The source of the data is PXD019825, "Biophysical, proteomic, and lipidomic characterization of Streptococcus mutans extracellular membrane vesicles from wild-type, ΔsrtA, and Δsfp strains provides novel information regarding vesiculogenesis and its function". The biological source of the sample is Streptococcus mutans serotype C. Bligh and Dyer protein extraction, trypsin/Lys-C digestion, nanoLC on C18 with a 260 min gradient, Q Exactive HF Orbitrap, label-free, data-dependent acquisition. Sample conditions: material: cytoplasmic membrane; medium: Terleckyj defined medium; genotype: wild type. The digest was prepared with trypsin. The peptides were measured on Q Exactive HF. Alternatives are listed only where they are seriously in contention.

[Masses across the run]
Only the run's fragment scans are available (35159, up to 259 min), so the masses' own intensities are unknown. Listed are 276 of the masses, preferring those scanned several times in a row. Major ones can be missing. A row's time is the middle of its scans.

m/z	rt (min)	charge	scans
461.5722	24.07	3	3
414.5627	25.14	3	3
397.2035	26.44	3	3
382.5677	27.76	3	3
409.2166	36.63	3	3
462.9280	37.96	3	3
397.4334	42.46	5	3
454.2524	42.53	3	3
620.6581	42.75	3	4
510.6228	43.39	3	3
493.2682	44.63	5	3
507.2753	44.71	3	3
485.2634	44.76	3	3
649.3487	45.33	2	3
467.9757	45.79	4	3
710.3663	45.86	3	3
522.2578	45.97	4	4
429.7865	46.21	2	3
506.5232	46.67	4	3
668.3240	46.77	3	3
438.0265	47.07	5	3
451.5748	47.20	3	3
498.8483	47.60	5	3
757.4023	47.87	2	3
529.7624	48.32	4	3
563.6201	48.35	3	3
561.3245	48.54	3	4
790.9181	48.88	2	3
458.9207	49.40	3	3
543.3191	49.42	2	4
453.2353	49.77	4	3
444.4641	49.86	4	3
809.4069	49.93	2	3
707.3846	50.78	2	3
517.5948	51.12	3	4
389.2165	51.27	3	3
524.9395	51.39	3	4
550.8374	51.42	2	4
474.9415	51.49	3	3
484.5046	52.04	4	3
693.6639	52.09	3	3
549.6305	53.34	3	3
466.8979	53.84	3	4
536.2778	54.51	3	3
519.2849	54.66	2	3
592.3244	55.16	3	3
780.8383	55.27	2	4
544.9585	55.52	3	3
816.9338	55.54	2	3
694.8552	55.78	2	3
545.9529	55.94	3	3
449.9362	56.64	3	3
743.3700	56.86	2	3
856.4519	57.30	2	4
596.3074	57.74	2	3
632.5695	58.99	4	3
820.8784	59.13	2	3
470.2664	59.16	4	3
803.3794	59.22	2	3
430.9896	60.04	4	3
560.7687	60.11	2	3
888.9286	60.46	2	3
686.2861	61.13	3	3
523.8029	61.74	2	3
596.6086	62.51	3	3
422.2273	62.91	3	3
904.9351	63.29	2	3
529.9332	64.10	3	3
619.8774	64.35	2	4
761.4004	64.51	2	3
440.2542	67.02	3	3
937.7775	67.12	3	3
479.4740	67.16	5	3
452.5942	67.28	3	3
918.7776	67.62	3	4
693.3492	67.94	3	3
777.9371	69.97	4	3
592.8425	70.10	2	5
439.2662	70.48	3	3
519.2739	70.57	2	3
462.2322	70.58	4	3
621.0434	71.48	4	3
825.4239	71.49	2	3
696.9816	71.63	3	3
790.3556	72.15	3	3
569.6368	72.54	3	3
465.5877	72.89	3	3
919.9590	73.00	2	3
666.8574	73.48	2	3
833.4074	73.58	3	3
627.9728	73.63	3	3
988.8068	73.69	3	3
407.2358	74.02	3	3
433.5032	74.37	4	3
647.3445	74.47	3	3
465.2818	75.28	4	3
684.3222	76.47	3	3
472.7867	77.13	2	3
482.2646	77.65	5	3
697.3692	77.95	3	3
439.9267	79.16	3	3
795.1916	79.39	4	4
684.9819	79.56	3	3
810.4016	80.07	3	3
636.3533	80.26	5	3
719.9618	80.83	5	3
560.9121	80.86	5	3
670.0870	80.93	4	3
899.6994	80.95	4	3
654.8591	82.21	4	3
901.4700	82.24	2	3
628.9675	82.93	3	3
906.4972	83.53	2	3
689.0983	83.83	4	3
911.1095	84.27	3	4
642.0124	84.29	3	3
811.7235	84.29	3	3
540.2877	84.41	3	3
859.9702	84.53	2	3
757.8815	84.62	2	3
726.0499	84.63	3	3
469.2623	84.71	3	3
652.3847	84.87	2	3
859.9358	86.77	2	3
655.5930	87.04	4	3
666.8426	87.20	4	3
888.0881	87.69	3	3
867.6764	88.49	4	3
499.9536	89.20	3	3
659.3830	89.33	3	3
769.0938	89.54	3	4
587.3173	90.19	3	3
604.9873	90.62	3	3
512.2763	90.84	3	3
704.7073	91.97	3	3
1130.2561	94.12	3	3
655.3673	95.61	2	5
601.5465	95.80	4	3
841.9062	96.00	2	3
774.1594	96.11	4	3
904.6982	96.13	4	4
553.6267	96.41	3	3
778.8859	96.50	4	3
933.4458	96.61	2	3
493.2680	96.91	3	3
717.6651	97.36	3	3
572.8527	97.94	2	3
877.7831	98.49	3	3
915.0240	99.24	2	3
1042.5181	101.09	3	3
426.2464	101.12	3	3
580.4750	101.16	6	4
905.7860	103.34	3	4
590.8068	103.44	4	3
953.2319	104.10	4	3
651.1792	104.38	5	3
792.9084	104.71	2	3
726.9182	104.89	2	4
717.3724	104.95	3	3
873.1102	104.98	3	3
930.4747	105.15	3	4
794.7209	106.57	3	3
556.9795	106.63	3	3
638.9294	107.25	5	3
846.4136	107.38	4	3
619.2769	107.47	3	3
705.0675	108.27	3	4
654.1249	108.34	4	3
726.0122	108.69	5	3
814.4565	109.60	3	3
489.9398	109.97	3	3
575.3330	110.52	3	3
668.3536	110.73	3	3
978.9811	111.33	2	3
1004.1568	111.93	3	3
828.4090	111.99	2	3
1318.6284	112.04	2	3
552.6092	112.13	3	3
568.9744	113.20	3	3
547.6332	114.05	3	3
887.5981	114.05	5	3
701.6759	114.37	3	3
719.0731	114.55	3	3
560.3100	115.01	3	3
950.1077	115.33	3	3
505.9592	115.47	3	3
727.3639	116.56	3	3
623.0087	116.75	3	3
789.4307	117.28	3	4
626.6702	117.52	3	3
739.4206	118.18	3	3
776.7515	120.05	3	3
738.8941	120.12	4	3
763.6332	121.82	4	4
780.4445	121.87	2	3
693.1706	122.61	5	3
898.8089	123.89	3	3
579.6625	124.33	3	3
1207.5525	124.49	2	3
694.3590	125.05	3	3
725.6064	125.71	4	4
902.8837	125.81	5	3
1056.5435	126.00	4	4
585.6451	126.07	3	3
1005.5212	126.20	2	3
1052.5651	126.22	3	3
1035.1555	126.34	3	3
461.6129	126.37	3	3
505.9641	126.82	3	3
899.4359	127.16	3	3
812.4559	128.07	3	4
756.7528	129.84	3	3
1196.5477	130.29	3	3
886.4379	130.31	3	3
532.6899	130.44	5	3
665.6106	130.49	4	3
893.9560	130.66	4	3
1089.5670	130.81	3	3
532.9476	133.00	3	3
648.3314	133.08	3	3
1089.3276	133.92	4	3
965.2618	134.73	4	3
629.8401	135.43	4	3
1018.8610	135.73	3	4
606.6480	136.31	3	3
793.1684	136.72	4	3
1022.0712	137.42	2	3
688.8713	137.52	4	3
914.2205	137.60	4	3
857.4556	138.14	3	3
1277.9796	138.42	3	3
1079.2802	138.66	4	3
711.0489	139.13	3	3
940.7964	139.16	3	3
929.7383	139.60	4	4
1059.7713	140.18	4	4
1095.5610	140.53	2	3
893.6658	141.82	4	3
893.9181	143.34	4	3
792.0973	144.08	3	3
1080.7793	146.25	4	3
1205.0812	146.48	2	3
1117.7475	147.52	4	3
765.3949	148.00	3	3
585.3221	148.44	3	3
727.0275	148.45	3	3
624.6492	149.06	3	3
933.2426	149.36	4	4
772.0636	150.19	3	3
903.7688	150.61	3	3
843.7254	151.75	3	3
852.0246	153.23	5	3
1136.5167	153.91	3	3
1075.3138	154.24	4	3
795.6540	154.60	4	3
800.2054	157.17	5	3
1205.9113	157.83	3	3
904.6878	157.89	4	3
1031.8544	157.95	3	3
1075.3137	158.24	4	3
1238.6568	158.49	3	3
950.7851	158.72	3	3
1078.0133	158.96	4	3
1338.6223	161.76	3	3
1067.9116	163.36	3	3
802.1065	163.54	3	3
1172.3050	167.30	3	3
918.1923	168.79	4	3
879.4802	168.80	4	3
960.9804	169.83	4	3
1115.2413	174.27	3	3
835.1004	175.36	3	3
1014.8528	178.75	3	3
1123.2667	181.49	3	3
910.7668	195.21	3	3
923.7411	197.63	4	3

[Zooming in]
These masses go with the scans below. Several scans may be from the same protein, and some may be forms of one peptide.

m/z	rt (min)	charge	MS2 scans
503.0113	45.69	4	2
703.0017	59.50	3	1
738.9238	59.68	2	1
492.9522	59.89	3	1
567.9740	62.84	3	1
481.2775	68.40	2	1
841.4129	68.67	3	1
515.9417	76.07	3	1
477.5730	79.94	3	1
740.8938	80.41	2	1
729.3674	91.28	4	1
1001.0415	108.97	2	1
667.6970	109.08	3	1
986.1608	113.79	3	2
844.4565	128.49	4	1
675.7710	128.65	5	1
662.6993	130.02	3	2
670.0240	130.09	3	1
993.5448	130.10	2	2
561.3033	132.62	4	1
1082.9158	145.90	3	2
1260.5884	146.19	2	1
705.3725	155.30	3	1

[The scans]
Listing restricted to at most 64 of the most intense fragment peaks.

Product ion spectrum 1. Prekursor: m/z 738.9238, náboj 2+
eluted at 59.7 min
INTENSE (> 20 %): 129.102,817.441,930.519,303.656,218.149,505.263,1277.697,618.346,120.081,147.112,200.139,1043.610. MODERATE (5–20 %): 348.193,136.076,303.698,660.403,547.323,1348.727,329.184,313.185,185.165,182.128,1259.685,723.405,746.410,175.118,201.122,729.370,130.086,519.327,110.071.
Putative peptide: KASFLLAQLGTEAK 99%
Peak assignments: {"y1-H2O": 129.10, "y8": 817.44, "y9": 930.52, "y2": 218.15, "y5": 505.26, "y12": 1277.70, "y6": 618.35, "imm F": 120.08, "y1": 147.11, "b2": 200.14, "y10": 1043.61, "int SFL": 348.19, "b6": 660.40, "b5": 547.32, "y13": 1348.73, "y3-H2O": 329.18, "int LAQ": 313.19, "b2-H2O": 182.13, "b12": 1259.69, "y7": 746.41, "y2-NH3": 201.12, "y7-NH3": 729.37, "y1-NH3": 130.09, "a5": 519.33}

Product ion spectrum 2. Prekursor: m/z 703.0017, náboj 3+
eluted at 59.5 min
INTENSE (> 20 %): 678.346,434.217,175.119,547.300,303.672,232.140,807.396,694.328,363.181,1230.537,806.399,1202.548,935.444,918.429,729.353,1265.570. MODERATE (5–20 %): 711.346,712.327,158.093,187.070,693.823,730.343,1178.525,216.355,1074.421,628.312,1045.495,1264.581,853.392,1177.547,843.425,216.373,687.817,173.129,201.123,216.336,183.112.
Putative peptide: unidentified

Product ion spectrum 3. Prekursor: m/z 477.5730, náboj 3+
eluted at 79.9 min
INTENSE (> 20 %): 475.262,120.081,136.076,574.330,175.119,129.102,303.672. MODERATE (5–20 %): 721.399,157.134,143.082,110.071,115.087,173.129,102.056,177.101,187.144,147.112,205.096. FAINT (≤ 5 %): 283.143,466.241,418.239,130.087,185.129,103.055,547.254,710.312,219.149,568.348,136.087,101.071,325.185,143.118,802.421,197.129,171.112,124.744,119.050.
Putative peptide: AAGFEAYFVGGSVR 99%
Peak assignments: {"y5": 475.26, "imm F": 120.08, "imm Y": 136.08, "y6": 574.33, "y1": 175.12, "y7": 721.40, "b2": 143.08, "a2": 115.09, "imm E": 102.06, "int GF-CO": 177.10, "int GF": 205.10, "y4": 418.24, "b6": 547.25, "b7": 710.31}

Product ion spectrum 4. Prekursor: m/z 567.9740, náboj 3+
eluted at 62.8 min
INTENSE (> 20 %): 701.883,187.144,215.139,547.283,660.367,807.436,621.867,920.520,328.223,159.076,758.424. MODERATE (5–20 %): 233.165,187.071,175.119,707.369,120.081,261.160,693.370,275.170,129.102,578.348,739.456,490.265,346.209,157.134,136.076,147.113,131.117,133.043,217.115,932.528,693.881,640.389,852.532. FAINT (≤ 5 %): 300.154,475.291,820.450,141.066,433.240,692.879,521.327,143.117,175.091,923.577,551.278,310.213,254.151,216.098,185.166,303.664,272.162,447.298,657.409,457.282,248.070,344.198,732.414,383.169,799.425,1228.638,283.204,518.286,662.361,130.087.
Putative peptide: DAIC[+57.0215]SNTALVNVIRR 99%
Peak assignments: {"y12^2": 701.88, "y11^2": 621.87, "a2": 159.08, "y13^2": 758.42, "b2": 187.07, "y1": 175.12, "y12-NH3^2": 693.37, "y10^2": 578.35, "y6-NH3": 739.46, "imm C(cam)": 133.04, "y5-NH3": 640.39, "y7-NH3": 852.53, "b3": 300.15, "y12-H2O^2": 692.88, "y9^2": 521.33, "y8-NH3": 923.58, "a3": 272.16, "y5": 657.41}

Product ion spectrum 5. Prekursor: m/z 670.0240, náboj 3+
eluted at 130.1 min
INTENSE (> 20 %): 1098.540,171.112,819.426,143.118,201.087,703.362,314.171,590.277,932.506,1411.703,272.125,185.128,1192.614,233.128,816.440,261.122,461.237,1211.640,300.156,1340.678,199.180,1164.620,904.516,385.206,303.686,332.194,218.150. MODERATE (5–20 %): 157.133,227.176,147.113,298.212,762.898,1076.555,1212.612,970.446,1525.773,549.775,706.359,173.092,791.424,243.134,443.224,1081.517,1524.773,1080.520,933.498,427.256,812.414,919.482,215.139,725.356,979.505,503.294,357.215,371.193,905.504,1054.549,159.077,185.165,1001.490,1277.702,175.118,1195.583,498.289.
Putative peptide: VAEALLAELPYILEENAK, carrying a sodium ion in place of a proton (+21.982 Da) at an undetermined site 90%
Peak assignments: {"b2": 171.11, "b8": 819.43, "a2": 143.12, "int AE": 201.09, "y6": 703.36, "int EAL": 314.17, "y5": 590.28, "b9": 932.51, "y12": 1411.70, "int AEA": 272.13, "int AL": 185.13, "b11": 1192.61, "int PY-CO": 233.13, "y7": 816.44, "int PY": 261.12, "y4": 461.24, "b3": 300.16, "y11": 1340.68, "int LL-CO": 199.18, "a11": 1164.62, "a9": 904.52, "int AEAL": 385.21, "y3": 332.19, "y2": 218.15, "int AL-CO": 157.13, "int LL": 227.18, "y1": 147.11, "int ALL": 298.21, "y13^2": 762.90, "y9": 1076.56, "y13 M+1": 1525.77, "y12^2": 706.36, "int AE-CO": 173.09, "a8": 791.42, "int LE": 243.13, "y4-H2O": 443.22, "y13": 1524.77, "int EALL": 427.26, "y16^2": 919.48, "int LE-CO": 215.14, "y8": 979.51, "b4": 371.19}

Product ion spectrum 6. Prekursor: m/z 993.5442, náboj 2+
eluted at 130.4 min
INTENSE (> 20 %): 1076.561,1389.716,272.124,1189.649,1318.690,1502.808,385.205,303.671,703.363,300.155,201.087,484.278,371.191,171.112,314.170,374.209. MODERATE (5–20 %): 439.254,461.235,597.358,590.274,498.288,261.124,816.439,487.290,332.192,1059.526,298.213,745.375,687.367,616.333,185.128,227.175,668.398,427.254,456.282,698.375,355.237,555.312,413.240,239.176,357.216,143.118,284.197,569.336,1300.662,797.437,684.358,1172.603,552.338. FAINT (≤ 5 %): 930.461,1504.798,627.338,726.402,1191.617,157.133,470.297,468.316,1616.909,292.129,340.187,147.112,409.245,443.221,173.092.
Against scan 5, this peptide measures about 21.98 Da lighter. The peaks in common include that scan's b4, y1, y3, y4, y5, y6, y7 and y9. Moved by the same mass: that scan's b8 to 797.44, y11 to 1318.69, y12 to 1389.72, y13 to 1502.81.
Putative peptide: VAEALLAELPYILEENAK 99%
Peak assignments: {"y9": 1076.56, "y12": 1389.72, "int AEA": 272.12, "y10": 1189.65, "y11": 1318.69, "y13": 1502.81, "int AEAL": 385.21, "y6": 703.36, "b3": 300.16, "int AE": 201.09, "b5": 484.28, "b4": 371.19, "b2": 171.11, "int EAL": 314.17, "int LPY": 374.21, "y4": 461.24, "b6": 597.36, "y5": 590.27, "int PY": 261.12, "y7": 816.44, "int LPYI": 487.29, "y3": 332.19, "y9-NH3": 1059.53, "int ALL": 298.21, "int PYILEE": 745.38, "int PYILE": 616.33, "int AL": 185.13, "int LL": 227.18, "b7": 668.40, "int EALL": 427.25, "a5": 456.28, "a2": 143.12, "y11-H2O": 1300.66, "b8": 797.44, "y10-NH3": 1172.60, "int AL-CO": 157.13, "int ELP": 340.19, "y1": 147.11, "y4-H2O": 443.22, "int AE-CO": 173.09}

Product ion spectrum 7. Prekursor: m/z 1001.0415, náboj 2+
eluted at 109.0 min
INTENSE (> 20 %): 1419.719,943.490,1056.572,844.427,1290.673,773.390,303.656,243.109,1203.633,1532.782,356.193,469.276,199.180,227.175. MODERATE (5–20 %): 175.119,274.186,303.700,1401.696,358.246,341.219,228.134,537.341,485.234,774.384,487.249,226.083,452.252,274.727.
Putative peptide: ILNQIESFIVAGNLANER 99%
Peak assignments: {"y13": 1419.72, "y9": 943.49, "y10": 1056.57, "y8": 844.43, "y12": 1290.67, "y7": 773.39, "int NQ": 243.11, "y11": 1203.63, "y14": 1532.78, "int LNQ": 356.19, "b4": 469.28, "a2": 199.18, "b2": 227.18, "y1": 175.12, "y13-H2O": 1401.70, "b3": 341.22, "int LN": 228.13, "int NQIE": 485.23, "b4-NH3": 452.25}

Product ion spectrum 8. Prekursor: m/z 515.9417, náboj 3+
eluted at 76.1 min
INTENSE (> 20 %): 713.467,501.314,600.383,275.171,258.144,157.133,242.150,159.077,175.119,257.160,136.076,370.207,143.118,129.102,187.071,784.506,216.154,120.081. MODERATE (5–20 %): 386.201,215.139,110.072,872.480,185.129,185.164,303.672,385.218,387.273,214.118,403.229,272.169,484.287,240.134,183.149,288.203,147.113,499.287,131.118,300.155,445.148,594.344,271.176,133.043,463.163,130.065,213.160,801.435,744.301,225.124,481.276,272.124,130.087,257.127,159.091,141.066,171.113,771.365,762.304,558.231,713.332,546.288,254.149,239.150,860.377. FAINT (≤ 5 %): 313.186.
Against scan 4, the neutral mass is about 156.10 Da lighter. The peaks in common include that scan's b2, b3 and y1. Moved by the same mass: scan 4's y5 to 501.31 (y4 here).
Putative peptide: DAIC[+57.0215]SNTALVNVIR 99%
Peak assignments: {"y6": 713.47, "y4": 501.31, "y5": 600.38, "a2": 159.08, "y1": 175.12, "b2": 187.07, "y7": 784.51, "y3": 387.27, "y4-NH3": 484.29, "y2": 288.20, "b3": 300.16, "y2-NH3": 271.18, "imm C(cam)": 133.04, "int C[+57.0215]SNT": 463.16, "b7-H2O": 744.30, "b7": 762.30, "int VNV": 313.19}

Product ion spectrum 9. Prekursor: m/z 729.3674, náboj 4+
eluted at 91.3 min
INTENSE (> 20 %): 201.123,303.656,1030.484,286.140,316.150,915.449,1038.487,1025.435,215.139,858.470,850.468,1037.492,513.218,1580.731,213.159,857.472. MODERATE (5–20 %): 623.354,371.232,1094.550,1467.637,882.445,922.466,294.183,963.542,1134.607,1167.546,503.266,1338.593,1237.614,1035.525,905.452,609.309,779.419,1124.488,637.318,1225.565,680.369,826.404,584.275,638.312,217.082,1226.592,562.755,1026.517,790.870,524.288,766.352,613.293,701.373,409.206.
Putative peptide: TVDIGIEHGTVLVLENGHDYEVTTFR 90%
Peak assignments: {"b2": 201.12, "y8": 1030.48, "int DIG": 286.14, "b3": 316.15, "y7": 915.45, "y13": 1580.73, "y5": 623.35, "int GTVL": 371.23, "y12": 1467.64, "b9": 922.47, "y9": 1167.55, "y11": 1338.59, "b23-H2O^2": 1237.61, "y24^3": 905.45, "y9^2": 584.28, "y13^2": 790.87, "y4": 524.29}

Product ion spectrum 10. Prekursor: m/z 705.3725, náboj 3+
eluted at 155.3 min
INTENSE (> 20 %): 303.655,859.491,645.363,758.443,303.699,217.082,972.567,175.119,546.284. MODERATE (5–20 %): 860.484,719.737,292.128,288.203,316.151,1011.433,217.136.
Putative peptide: TDVYQYSATLLTLVEELR 99%
Peak assignments: {"y7": 859.49, "y5": 645.36, "y6": 758.44, "b2": 217.08, "y8": 972.57, "y1": 175.12, "y4": 546.28, "int YQ": 292.13, "y2": 288.20, "b3": 316.15, "b9-H2O": 1011.43}

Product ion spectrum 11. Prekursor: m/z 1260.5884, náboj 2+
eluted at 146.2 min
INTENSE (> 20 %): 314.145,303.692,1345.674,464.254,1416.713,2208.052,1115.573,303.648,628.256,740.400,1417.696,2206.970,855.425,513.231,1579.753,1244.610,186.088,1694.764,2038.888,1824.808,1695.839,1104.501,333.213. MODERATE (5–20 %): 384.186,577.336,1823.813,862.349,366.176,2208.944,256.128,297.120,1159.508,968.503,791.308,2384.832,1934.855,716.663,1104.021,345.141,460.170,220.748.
Putative peptide: NAQPASQEDYATEFLDYIMSVK 99%
Peak assignments: {"b3": 314.15, "y11": 1345.67, "y4": 464.25, "y12": 1416.71, "y9": 1115.57, "int PASQED": 628.26, "y6": 740.40, "y7": 855.43, "int PASQE": 513.23, "y13": 1579.75, "y10": 1244.61, "b2": 186.09, "b18-H2O": 2038.89, "y15 M+1": 1824.81, "y3": 333.21, "int QPAS": 384.19, "y5": 577.34, "y15": 1823.81, "int PAS": 256.13, "b3-NH3": 297.12, "y20-NH3^2": 1159.51, "y8": 968.50, "y16-NH3": 1934.86, "y19^2": 1104.02, "int SQE": 345.14, "int SQED": 460.17}

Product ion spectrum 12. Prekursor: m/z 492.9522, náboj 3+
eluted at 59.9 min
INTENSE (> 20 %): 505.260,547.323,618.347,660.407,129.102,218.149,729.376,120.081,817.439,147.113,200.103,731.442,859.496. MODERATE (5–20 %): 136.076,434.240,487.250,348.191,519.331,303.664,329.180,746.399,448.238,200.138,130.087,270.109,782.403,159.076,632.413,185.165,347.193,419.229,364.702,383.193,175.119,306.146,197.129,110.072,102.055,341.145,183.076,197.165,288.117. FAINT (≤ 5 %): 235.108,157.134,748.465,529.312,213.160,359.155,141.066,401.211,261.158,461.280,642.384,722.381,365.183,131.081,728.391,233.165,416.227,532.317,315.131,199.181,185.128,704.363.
Same neutral mass as scan 1, at another charge and at about the same time. Recurring here: that scan's b5, b6, y1, y2, y5, y6, y7 and y8.
Putative peptide: KASFLLAQLGTEAK 99%
Peak assignments: {"y5": 505.26, "b5": 547.32, "y6": 618.35, "b6": 660.41, "y1-H2O": 129.10, "y2": 218.15, "y7-NH3": 729.38, "imm F": 120.08, "y8": 817.44, "y1": 147.11, "int AQ": 200.10, "b7": 731.44, "b8": 859.50, "b4": 434.24, "y5-H2O": 487.25, "int SFL": 348.19, "a5": 519.33, "y3-H2O": 329.18, "y7": 746.40, "y4": 448.24, "b2": 200.14, "y1-NH3": 130.09, "int GTE-H2O": 270.11, "int AS": 159.08, "a6": 632.41, "y3": 347.19, "int ASFL": 419.23, "y7-H2O^2": 364.70, "int ASF": 306.15, "imm E": 102.06, "int GTE": 288.12, "int SF": 235.11, "int LA-CO": 157.13, "b5-H2O": 529.31, "int GTEA": 359.16, "int AS-H2O": 141.07, "int FL": 261.16, "int AS-CO": 131.08, "y7-H2O": 728.39, "int FL-CO": 233.17, "b4-H2O": 416.23, "int LA": 185.13}

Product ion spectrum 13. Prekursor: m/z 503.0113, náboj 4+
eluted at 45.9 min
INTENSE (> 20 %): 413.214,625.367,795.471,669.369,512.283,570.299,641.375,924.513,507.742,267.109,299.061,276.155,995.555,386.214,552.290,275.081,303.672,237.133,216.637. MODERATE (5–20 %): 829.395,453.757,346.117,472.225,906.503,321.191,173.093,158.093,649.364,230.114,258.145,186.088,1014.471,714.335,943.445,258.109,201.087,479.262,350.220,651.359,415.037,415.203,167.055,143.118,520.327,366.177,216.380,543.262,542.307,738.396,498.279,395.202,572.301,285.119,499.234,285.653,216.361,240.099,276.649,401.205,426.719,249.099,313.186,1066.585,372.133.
Putative peptide: TQRPSVC[+57.0215]NAAEGLLVHEK 99%
Peak assignments: {"y3": 413.21, "y5": 625.37, "y7": 795.47, "b6": 669.37, "y4": 512.28, "b5": 570.30, "a6": 641.38, "y8": 924.51, "b9^2": 507.74, "int HE": 267.11, "y2": 276.16, "y9": 995.56, "b3": 386.21, "b5-H2O": 552.29, "int C[+57.0215]N": 275.08, "int VH": 237.13, "b7": 829.40, "y8-H2O^2": 453.76, "int C[+57.0215]NA": 346.12, "b8^2": 472.23, "y8-H2O": 906.50, "int AE-CO": 173.09, "int NA-CO": 158.09, "b2": 230.11, "y2-H2O": 258.15, "int NA": 186.09, "b9": 1014.47, "b8": 943.45, "int AEG": 258.11, "int AE": 201.09, "int LVHE": 479.26, "int LVH": 350.22, "b6-H2O": 651.36, "b7^2": 415.20, "int VHE": 366.18, "b10^2": 543.26, "a5": 542.31, "y9^2": 498.28, "y3-H2O": 395.20, "b9-NH3^2": 499.23, "b5^2": 285.65, "int AEG-H2O": 240.10, "b5-H2O^2": 276.65, "int HE-H2O": 249.10, "y5^2": 313.19, "y10": 1066.59}

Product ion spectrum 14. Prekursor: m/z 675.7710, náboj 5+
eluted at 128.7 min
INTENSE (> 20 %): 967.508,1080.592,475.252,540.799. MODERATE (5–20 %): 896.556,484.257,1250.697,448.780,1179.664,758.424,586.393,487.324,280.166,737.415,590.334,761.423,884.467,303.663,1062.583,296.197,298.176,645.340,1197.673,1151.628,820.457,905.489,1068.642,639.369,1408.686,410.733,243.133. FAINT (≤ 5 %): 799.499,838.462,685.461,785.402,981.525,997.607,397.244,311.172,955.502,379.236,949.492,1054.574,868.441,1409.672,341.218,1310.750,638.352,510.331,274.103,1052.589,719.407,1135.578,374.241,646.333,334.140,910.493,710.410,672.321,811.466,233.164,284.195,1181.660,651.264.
Putative peptide: KVGMTQIFTESGEFIPVTVIEATPNVVLQVK 99%
Peak assignments: {"b20-H2O^2": 1080.59, "y8": 896.56, "y8^2": 448.78, "y11-H2O": 1179.66, "b7": 758.42, "y5": 586.39, "y4": 487.32, "int PVT-H2O": 280.17, "y11-H2O^2": 590.33, "int PVT": 298.18, "b6": 645.34, "y11": 1197.67, "b8": 905.49, "y10": 1068.64, "int PVTVIE": 639.37, "b13": 1408.69, "y7": 799.50, "y6": 685.46, "y9": 997.61, "int PVTV": 397.24, "int PNV": 311.17, "int VLQ": 341.22, "y12": 1310.75, "int PVTVI": 510.33, "int ESG": 274.10, "b10": 1135.58, "y3": 374.24, "int GEF": 334.14}

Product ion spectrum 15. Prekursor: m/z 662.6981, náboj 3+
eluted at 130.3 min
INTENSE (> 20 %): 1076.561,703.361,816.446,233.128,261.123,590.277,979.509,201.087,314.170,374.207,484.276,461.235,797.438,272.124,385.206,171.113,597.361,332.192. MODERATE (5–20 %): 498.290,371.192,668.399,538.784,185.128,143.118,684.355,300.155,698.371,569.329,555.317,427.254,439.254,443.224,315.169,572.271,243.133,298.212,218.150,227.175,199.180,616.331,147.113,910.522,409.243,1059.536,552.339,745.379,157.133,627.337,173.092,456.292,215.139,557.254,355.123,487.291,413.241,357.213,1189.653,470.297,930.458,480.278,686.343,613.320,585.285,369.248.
The same neutral mass as scan 6, at another charge and at about the same time. The peaks in common include scan 6's y1, y3, y4, y5, y6, y7, y9 and y10.
Putative peptide: VAEALLAELPYILEENAK 99%
Peak assignments: {"y9": 1076.56, "y6": 703.36, "y7": 816.45, "int PY-CO": 233.13, "int PY": 261.12, "y5": 590.28, "y8": 979.51, "int AE": 201.09, "int EAL": 314.17, "int LPY": 374.21, "b5": 484.28, "y4": 461.24, "b8": 797.44, "int AEA": 272.12, "int AEAL": 385.21, "b2": 171.11, "b6": 597.36, "y3": 332.19, "b4": 371.19, "b7": 668.40, "y9^2": 538.78, "int AL": 185.13, "a2": 143.12, "b3": 300.16, "int EALL": 427.25, "y4-H2O": 443.22, "y3-NH3": 315.17, "y5-H2O": 572.27, "int EL": 243.13, "int ALL": 298.21, "y2": 218.15, "int LL": 227.18, "int LL-CO": 199.18, "int PYILE": 616.33, "y1": 147.11, "b9": 910.52, "y9-NH3": 1059.54, "int PYILEE": 745.38, "int AL-CO": 157.13, "int AE-CO": 173.09, "int EL-CO": 215.14, "int LPYI": 487.29, "y10": 1189.65, "int ALLA": 369.25}

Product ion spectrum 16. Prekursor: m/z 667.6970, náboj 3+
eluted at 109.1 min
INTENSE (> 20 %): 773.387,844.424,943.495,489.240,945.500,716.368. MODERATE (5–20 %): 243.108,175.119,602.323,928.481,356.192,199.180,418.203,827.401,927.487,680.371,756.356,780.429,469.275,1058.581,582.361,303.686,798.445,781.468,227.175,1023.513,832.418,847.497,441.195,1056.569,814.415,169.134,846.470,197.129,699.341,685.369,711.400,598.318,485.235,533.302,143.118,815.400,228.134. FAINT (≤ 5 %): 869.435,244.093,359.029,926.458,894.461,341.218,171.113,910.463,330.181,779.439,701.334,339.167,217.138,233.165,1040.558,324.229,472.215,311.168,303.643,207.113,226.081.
Same neutral mass as scan 7, at another charge and at about the same time. The peaks in common include scan 7's b2, b3, b4, y1, y7, y8, y9 and y10.
Putative peptide: ILNQIESFIVAGNLANER 99%
Peak assignments: {"y7": 773.39, "y8": 844.42, "y9": 943.50, "y4": 489.24, "b8": 945.50, "y6": 716.37, "int NQ": 243.11, "y1": 175.12, "y5": 602.32, "b8-NH3": 928.48, "int LNQ": 356.19, "a2": 199.18, "y3": 418.20, "y8-NH3": 827.40, "b8-H2O": 927.49, "y7-NH3": 756.36, "b7-H2O": 780.43, "b4": 469.28, "b9": 1058.58, "b5": 582.36, "b2": 227.18, "y10": 1056.57, "y6-NH3": 699.34, "b6": 711.40, "int NQIE": 485.24, "int VA-CO": 143.12, "int LN": 228.13, "int NE": 244.09, "y9-NH3": 926.46, "b3": 341.22, "int VA": 171.11, "y4-NH3": 472.22, "int NE-H2O": 226.08}

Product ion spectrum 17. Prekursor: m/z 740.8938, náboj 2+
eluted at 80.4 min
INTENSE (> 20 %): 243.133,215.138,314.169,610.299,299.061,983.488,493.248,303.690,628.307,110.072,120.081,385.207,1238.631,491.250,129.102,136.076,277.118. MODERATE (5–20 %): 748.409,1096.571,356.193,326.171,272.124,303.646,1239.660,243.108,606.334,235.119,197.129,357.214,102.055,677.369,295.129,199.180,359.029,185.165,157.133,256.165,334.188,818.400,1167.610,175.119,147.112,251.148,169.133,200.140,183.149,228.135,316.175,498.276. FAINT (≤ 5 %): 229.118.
Putative peptide: LEAAINQIHPVEF 99%
Peak assignments: {"b2": 243.13, "a2": 215.14, "b3": 314.17, "y5-H2O": 610.30, "y8": 983.49, "int NQIH": 493.25, "y5": 628.31, "imm H": 110.07, "imm F": 120.08, "b4": 385.21, "y11": 1238.63, "y4": 491.25, "y2-H2O": 277.12, "y9": 1096.57, "int INQ": 356.19, "int PVE": 326.17, "int EAA": 272.12, "int NQ": 243.11, "int HP": 235.12, "int PV": 197.13, "a4": 357.21, "imm E": 102.06, "y2": 295.13, "int AAI": 256.17, "int HPV": 334.19, "y10": 1167.61, "int IH": 251.15, "int PV-CO": 169.13, "int IN-CO": 200.14, "int IN": 228.14, "int VE": 229.12}

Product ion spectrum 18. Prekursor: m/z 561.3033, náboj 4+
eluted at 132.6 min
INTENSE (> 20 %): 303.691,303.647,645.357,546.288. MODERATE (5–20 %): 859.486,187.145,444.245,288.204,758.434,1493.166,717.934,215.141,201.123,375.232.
Against scan 10, this peptide measures about 128.09 Da heavier. Recurring here: scan 10's y2, y4, y5, y6 and y7. Moved by the same mass: that scan's b3 to 444.25 (b4 here).
Putative peptide: KTDVYQYSATLLTLVEELR 90%
Peak assignments: {"y5": 645.36, "y4": 546.29, "y7": 859.49, "int TL-CO": 187.15, "b4": 444.25, "y2": 288.20, "y6": 758.43, "int TL": 215.14}

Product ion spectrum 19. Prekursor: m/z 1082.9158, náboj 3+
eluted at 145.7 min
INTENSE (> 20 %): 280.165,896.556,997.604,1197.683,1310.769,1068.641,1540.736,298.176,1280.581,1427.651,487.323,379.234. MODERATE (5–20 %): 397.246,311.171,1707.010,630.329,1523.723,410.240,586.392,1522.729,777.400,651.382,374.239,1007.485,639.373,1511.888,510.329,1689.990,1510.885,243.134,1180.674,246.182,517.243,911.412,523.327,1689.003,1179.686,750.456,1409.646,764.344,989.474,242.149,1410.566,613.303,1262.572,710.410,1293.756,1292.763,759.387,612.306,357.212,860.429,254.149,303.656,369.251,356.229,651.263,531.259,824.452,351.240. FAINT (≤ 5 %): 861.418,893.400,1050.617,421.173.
Relative to scan 14, this peptide measures about 128.09 Da lighter. The peaks in common include that scan's y3, y4, y5, y8, y9, y10, y11 and y12. Moved by the same mass: scan 14's b6 to 517.24 (b5 here), b7 to 630.33 (b6 here), b8 to 777.40 (b7 here), b10 to 1007.49 (b9 here), b13 to 1280.58 (b12 here).
Putative peptide: VGMTQIFTESGEFIPVTVIEATPNVVLQVK 99%
Peak assignments: {"int PVT-H2O": 280.17, "y8": 896.56, "y9": 997.60, "y11": 1197.68, "y12": 1310.77, "y10": 1068.64, "b14": 1540.74, "int PVT": 298.18, "b12": 1280.58, "b13": 1427.65, "y4": 487.32, "int PVTV": 397.25, "int PNV": 311.17, "y16": 1707.01, "b6": 630.33, "b14-H2O M+1": 1523.72, "int PNVV": 410.24, "y5": 586.39, "b14-H2O": 1522.73, "b7": 777.40, "int PNVVLQ": 651.38, "y3": 374.24, "b9": 1007.49, "int PVTVIE": 639.37, "y14 M+1": 1511.89, "int PVTVI": 510.33, "y16-NH3": 1689.99, "y14": 1510.89, "int IE": 243.13, "y2": 246.18, "b5": 517.24, "int PNVVL": 523.33, "y16-H2O": 1689.00, "b13-H2O": 1409.65, "b9-H2O": 989.47, "int QI": 242.15, "b6-NH3": 613.30, "b12-H2O": 1262.57, "y12-H2O M+1": 1293.76, "y12-H2O": 1292.76, "b7-H2O": 759.39, "y3-NH3": 357.21, "b8-H2O": 860.43, "y3-H2O": 356.23, "b8-NH3": 861.42, "int SGEF": 421.17}

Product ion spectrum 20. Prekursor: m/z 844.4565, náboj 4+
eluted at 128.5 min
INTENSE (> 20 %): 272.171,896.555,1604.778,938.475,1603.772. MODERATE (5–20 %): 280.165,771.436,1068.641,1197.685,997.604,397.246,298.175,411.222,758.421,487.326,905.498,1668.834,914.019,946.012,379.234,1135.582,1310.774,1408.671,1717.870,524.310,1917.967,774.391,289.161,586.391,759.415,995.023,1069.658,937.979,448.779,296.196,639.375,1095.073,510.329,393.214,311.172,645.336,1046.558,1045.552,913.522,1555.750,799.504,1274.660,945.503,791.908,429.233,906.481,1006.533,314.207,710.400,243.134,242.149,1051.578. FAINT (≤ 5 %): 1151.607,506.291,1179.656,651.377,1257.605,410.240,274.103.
Same neutral mass as scan 14, in a different charge state and at about the same time. Shared peaks include that scan's y5, y7, y8, y8^2, y9, y10, y11 and y12.
Putative peptide: KVGMTQIFTESGEFIPVTVIEATPNVVLQVK 90%
Peak assignments: {"y8": 896.56, "int PVT-H2O": 280.17, "y10": 1068.64, "y11": 1197.69, "y9": 997.60, "int PVTV": 397.25, "int PVT": 298.18, "b7": 758.42, "y4": 487.33, "b8": 905.50, "b15": 1668.83, "b10": 1135.58, "y12": 1310.77, "b13": 1408.67, "y5": 586.39, "y8^2": 448.78, "int TVI-H2O": 296.20, "int PVTVIE": 639.38, "int PVTVI": 510.33, "int PNV": 311.17, "b6": 645.34, "b14": 1555.75, "y7": 799.50, "b9": 1006.53, "int TVI": 314.21, "y11-H2O": 1179.66, "int PNVV": 410.24, "int ESG": 274.10}

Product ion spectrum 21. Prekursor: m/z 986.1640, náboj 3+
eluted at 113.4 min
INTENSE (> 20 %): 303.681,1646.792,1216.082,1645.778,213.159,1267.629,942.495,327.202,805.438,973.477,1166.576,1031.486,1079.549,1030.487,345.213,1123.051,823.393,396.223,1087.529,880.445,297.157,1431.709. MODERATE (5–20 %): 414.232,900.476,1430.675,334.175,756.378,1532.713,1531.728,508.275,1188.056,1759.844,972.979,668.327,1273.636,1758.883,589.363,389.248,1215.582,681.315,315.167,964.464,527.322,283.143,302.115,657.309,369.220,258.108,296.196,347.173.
Putative peptide: IVNSLGEAIDWINTYTSHHSESIITR 99%
Peak assignments: {"y14 M+1": 1646.79, "y14": 1645.78, "b2": 213.16, "y11": 1267.63, "y8": 942.50, "b3": 327.20, "y7": 805.44, "y10": 1166.58, "y9": 1079.55, "y17^2": 1030.49, "y14^2": 823.39, "b4-H2O": 396.22, "b4": 414.23, "y12": 1430.68, "y13": 1531.73, "y16^2": 972.98, "y15": 1758.88, "y5": 589.36, "y3": 389.25, "y21^2": 1215.58, "y16-NH3^2": 964.46, "b5": 527.32, "int GEA": 258.11}

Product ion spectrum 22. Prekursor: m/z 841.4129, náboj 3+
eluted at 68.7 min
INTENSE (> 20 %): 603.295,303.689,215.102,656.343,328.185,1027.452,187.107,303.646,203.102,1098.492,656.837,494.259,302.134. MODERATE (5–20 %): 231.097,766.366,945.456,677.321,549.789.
Putative peptide: DVLLGHPIHDVDIASSSYPEETK 90%
Peak assignments: {"y5": 603.30, "b2": 215.10, "b12^2": 656.34, "b3": 328.19, "y9": 1027.45, "a2": 187.11, "int ET-CO": 203.10, "y10": 1098.49, "int ET": 231.10, "y6": 766.37, "int PIHDVD": 677.32}

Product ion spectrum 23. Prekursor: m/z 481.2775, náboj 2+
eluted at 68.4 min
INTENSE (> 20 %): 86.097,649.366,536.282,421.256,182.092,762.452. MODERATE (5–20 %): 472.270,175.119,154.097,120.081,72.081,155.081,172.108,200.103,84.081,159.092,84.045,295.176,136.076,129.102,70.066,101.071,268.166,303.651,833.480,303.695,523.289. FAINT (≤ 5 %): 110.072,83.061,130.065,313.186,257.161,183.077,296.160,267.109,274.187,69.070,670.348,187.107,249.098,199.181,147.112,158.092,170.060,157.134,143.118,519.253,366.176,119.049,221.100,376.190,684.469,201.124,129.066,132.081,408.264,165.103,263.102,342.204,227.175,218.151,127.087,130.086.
Putative peptide: QAILDFVR 99%
Peak assignments: {"imm L/I": 86.10, "y5": 649.37, "y4": 536.28, "y3": 421.26, "b2-H2O": 182.09, "y6": 762.45, "parent-H2O^2": 472.27, "y1": 175.12, "imm F": 120.08, "imm V": 72.08, "a2": 172.11, "b2": 200.10, "imm Q-NH3": 84.05, "b3-H2O": 295.18, "a1": 101.07, "y7": 833.48, "b5-H2O": 523.29, "b3": 313.19, "y2-NH3": 257.16, "b2-NH3": 183.08, "b3-NH3": 296.16, "y2": 274.19, "int IL-CO": 199.18, "y1-NH3": 158.09, "y4-NH3": 519.25, "b4-H2O": 408.26, "int DF": 263.10, "int ILD": 342.20, "int IL": 227.18}

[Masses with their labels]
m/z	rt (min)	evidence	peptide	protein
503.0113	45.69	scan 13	TQRPSVC[+57.0215]NAAEGLLVHEK	proA
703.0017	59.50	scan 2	not assigned	-
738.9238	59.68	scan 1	KASFLLAQLGTEAK	proA
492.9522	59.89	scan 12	KASFLLAQLGTEAK	proA
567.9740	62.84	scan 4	DAIC[+57.0215]SNTALVNVIRR	proA
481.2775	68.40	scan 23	QAILDFVR	cca
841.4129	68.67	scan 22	DVLLGHPIHDVDIASSSYPEETK	cca
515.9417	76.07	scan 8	DAIC[+57.0215]SNTALVNVIR	proA
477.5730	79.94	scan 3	AAGFEAYFVGGSVR	cca
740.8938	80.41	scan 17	LEAAINQIHPVEF	proA
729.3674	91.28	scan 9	TVDIGIEHGTVLVLENGHDYEVTTFR	cca
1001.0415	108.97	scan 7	ILNQIESFIVAGNLANER	cca
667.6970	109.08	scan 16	ILNQIESFIVAGNLANER	cca
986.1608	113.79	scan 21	IVNSLGEAIDWINTYTSHHSESIITR	proA
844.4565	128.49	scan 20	KVGMTQIFTESGEFIPVTVIEATPNVVLQVK	rplC
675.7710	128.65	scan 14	KVGMTQIFTESGEFIPVTVIEATPNVVLQVK	rplC
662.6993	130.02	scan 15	VAEALLAELPYILEENAK	proA
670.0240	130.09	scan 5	VAEALLAELPYILEENAK with a sodium ion in place of a proton (+21.982 Da); the site is not settled	proA
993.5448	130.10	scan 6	VAEALLAELPYILEENAK	proA
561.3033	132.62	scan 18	KTDVYQYSATLLTLVEELR	cca
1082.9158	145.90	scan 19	VGMTQIFTESGEFIPVTVIEATPNVVLQVK	rplC
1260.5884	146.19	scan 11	NAQPASQEDYATEFLDYIMSVK	a variant or close relative of proA
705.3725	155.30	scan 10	TDVYQYSATLLTLVEELR	cca

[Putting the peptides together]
- Scans 1, 4, 5, 6, 8, 11, 12, 13, 15, 17 and 21: 8 peptides of Gamma-glutamyl phosphate reductase (proA, Q8DVM9) or of its close relatives.
- Scans 3, 7, 9, 10, 16, 18, 22 and 23: 7 peptides of CCA-adding enzyme (cca, Q8DUL8). These scans cover residues 22-58, 64-89, 305-323 and 372-397 of its 401 residues.
- Scans 14, 19 and 20: 2 peptides of Large ribosomal subunit protein uL3 (rplC, Q8DS16). These scans cover residues 9-39 of its 208 residues.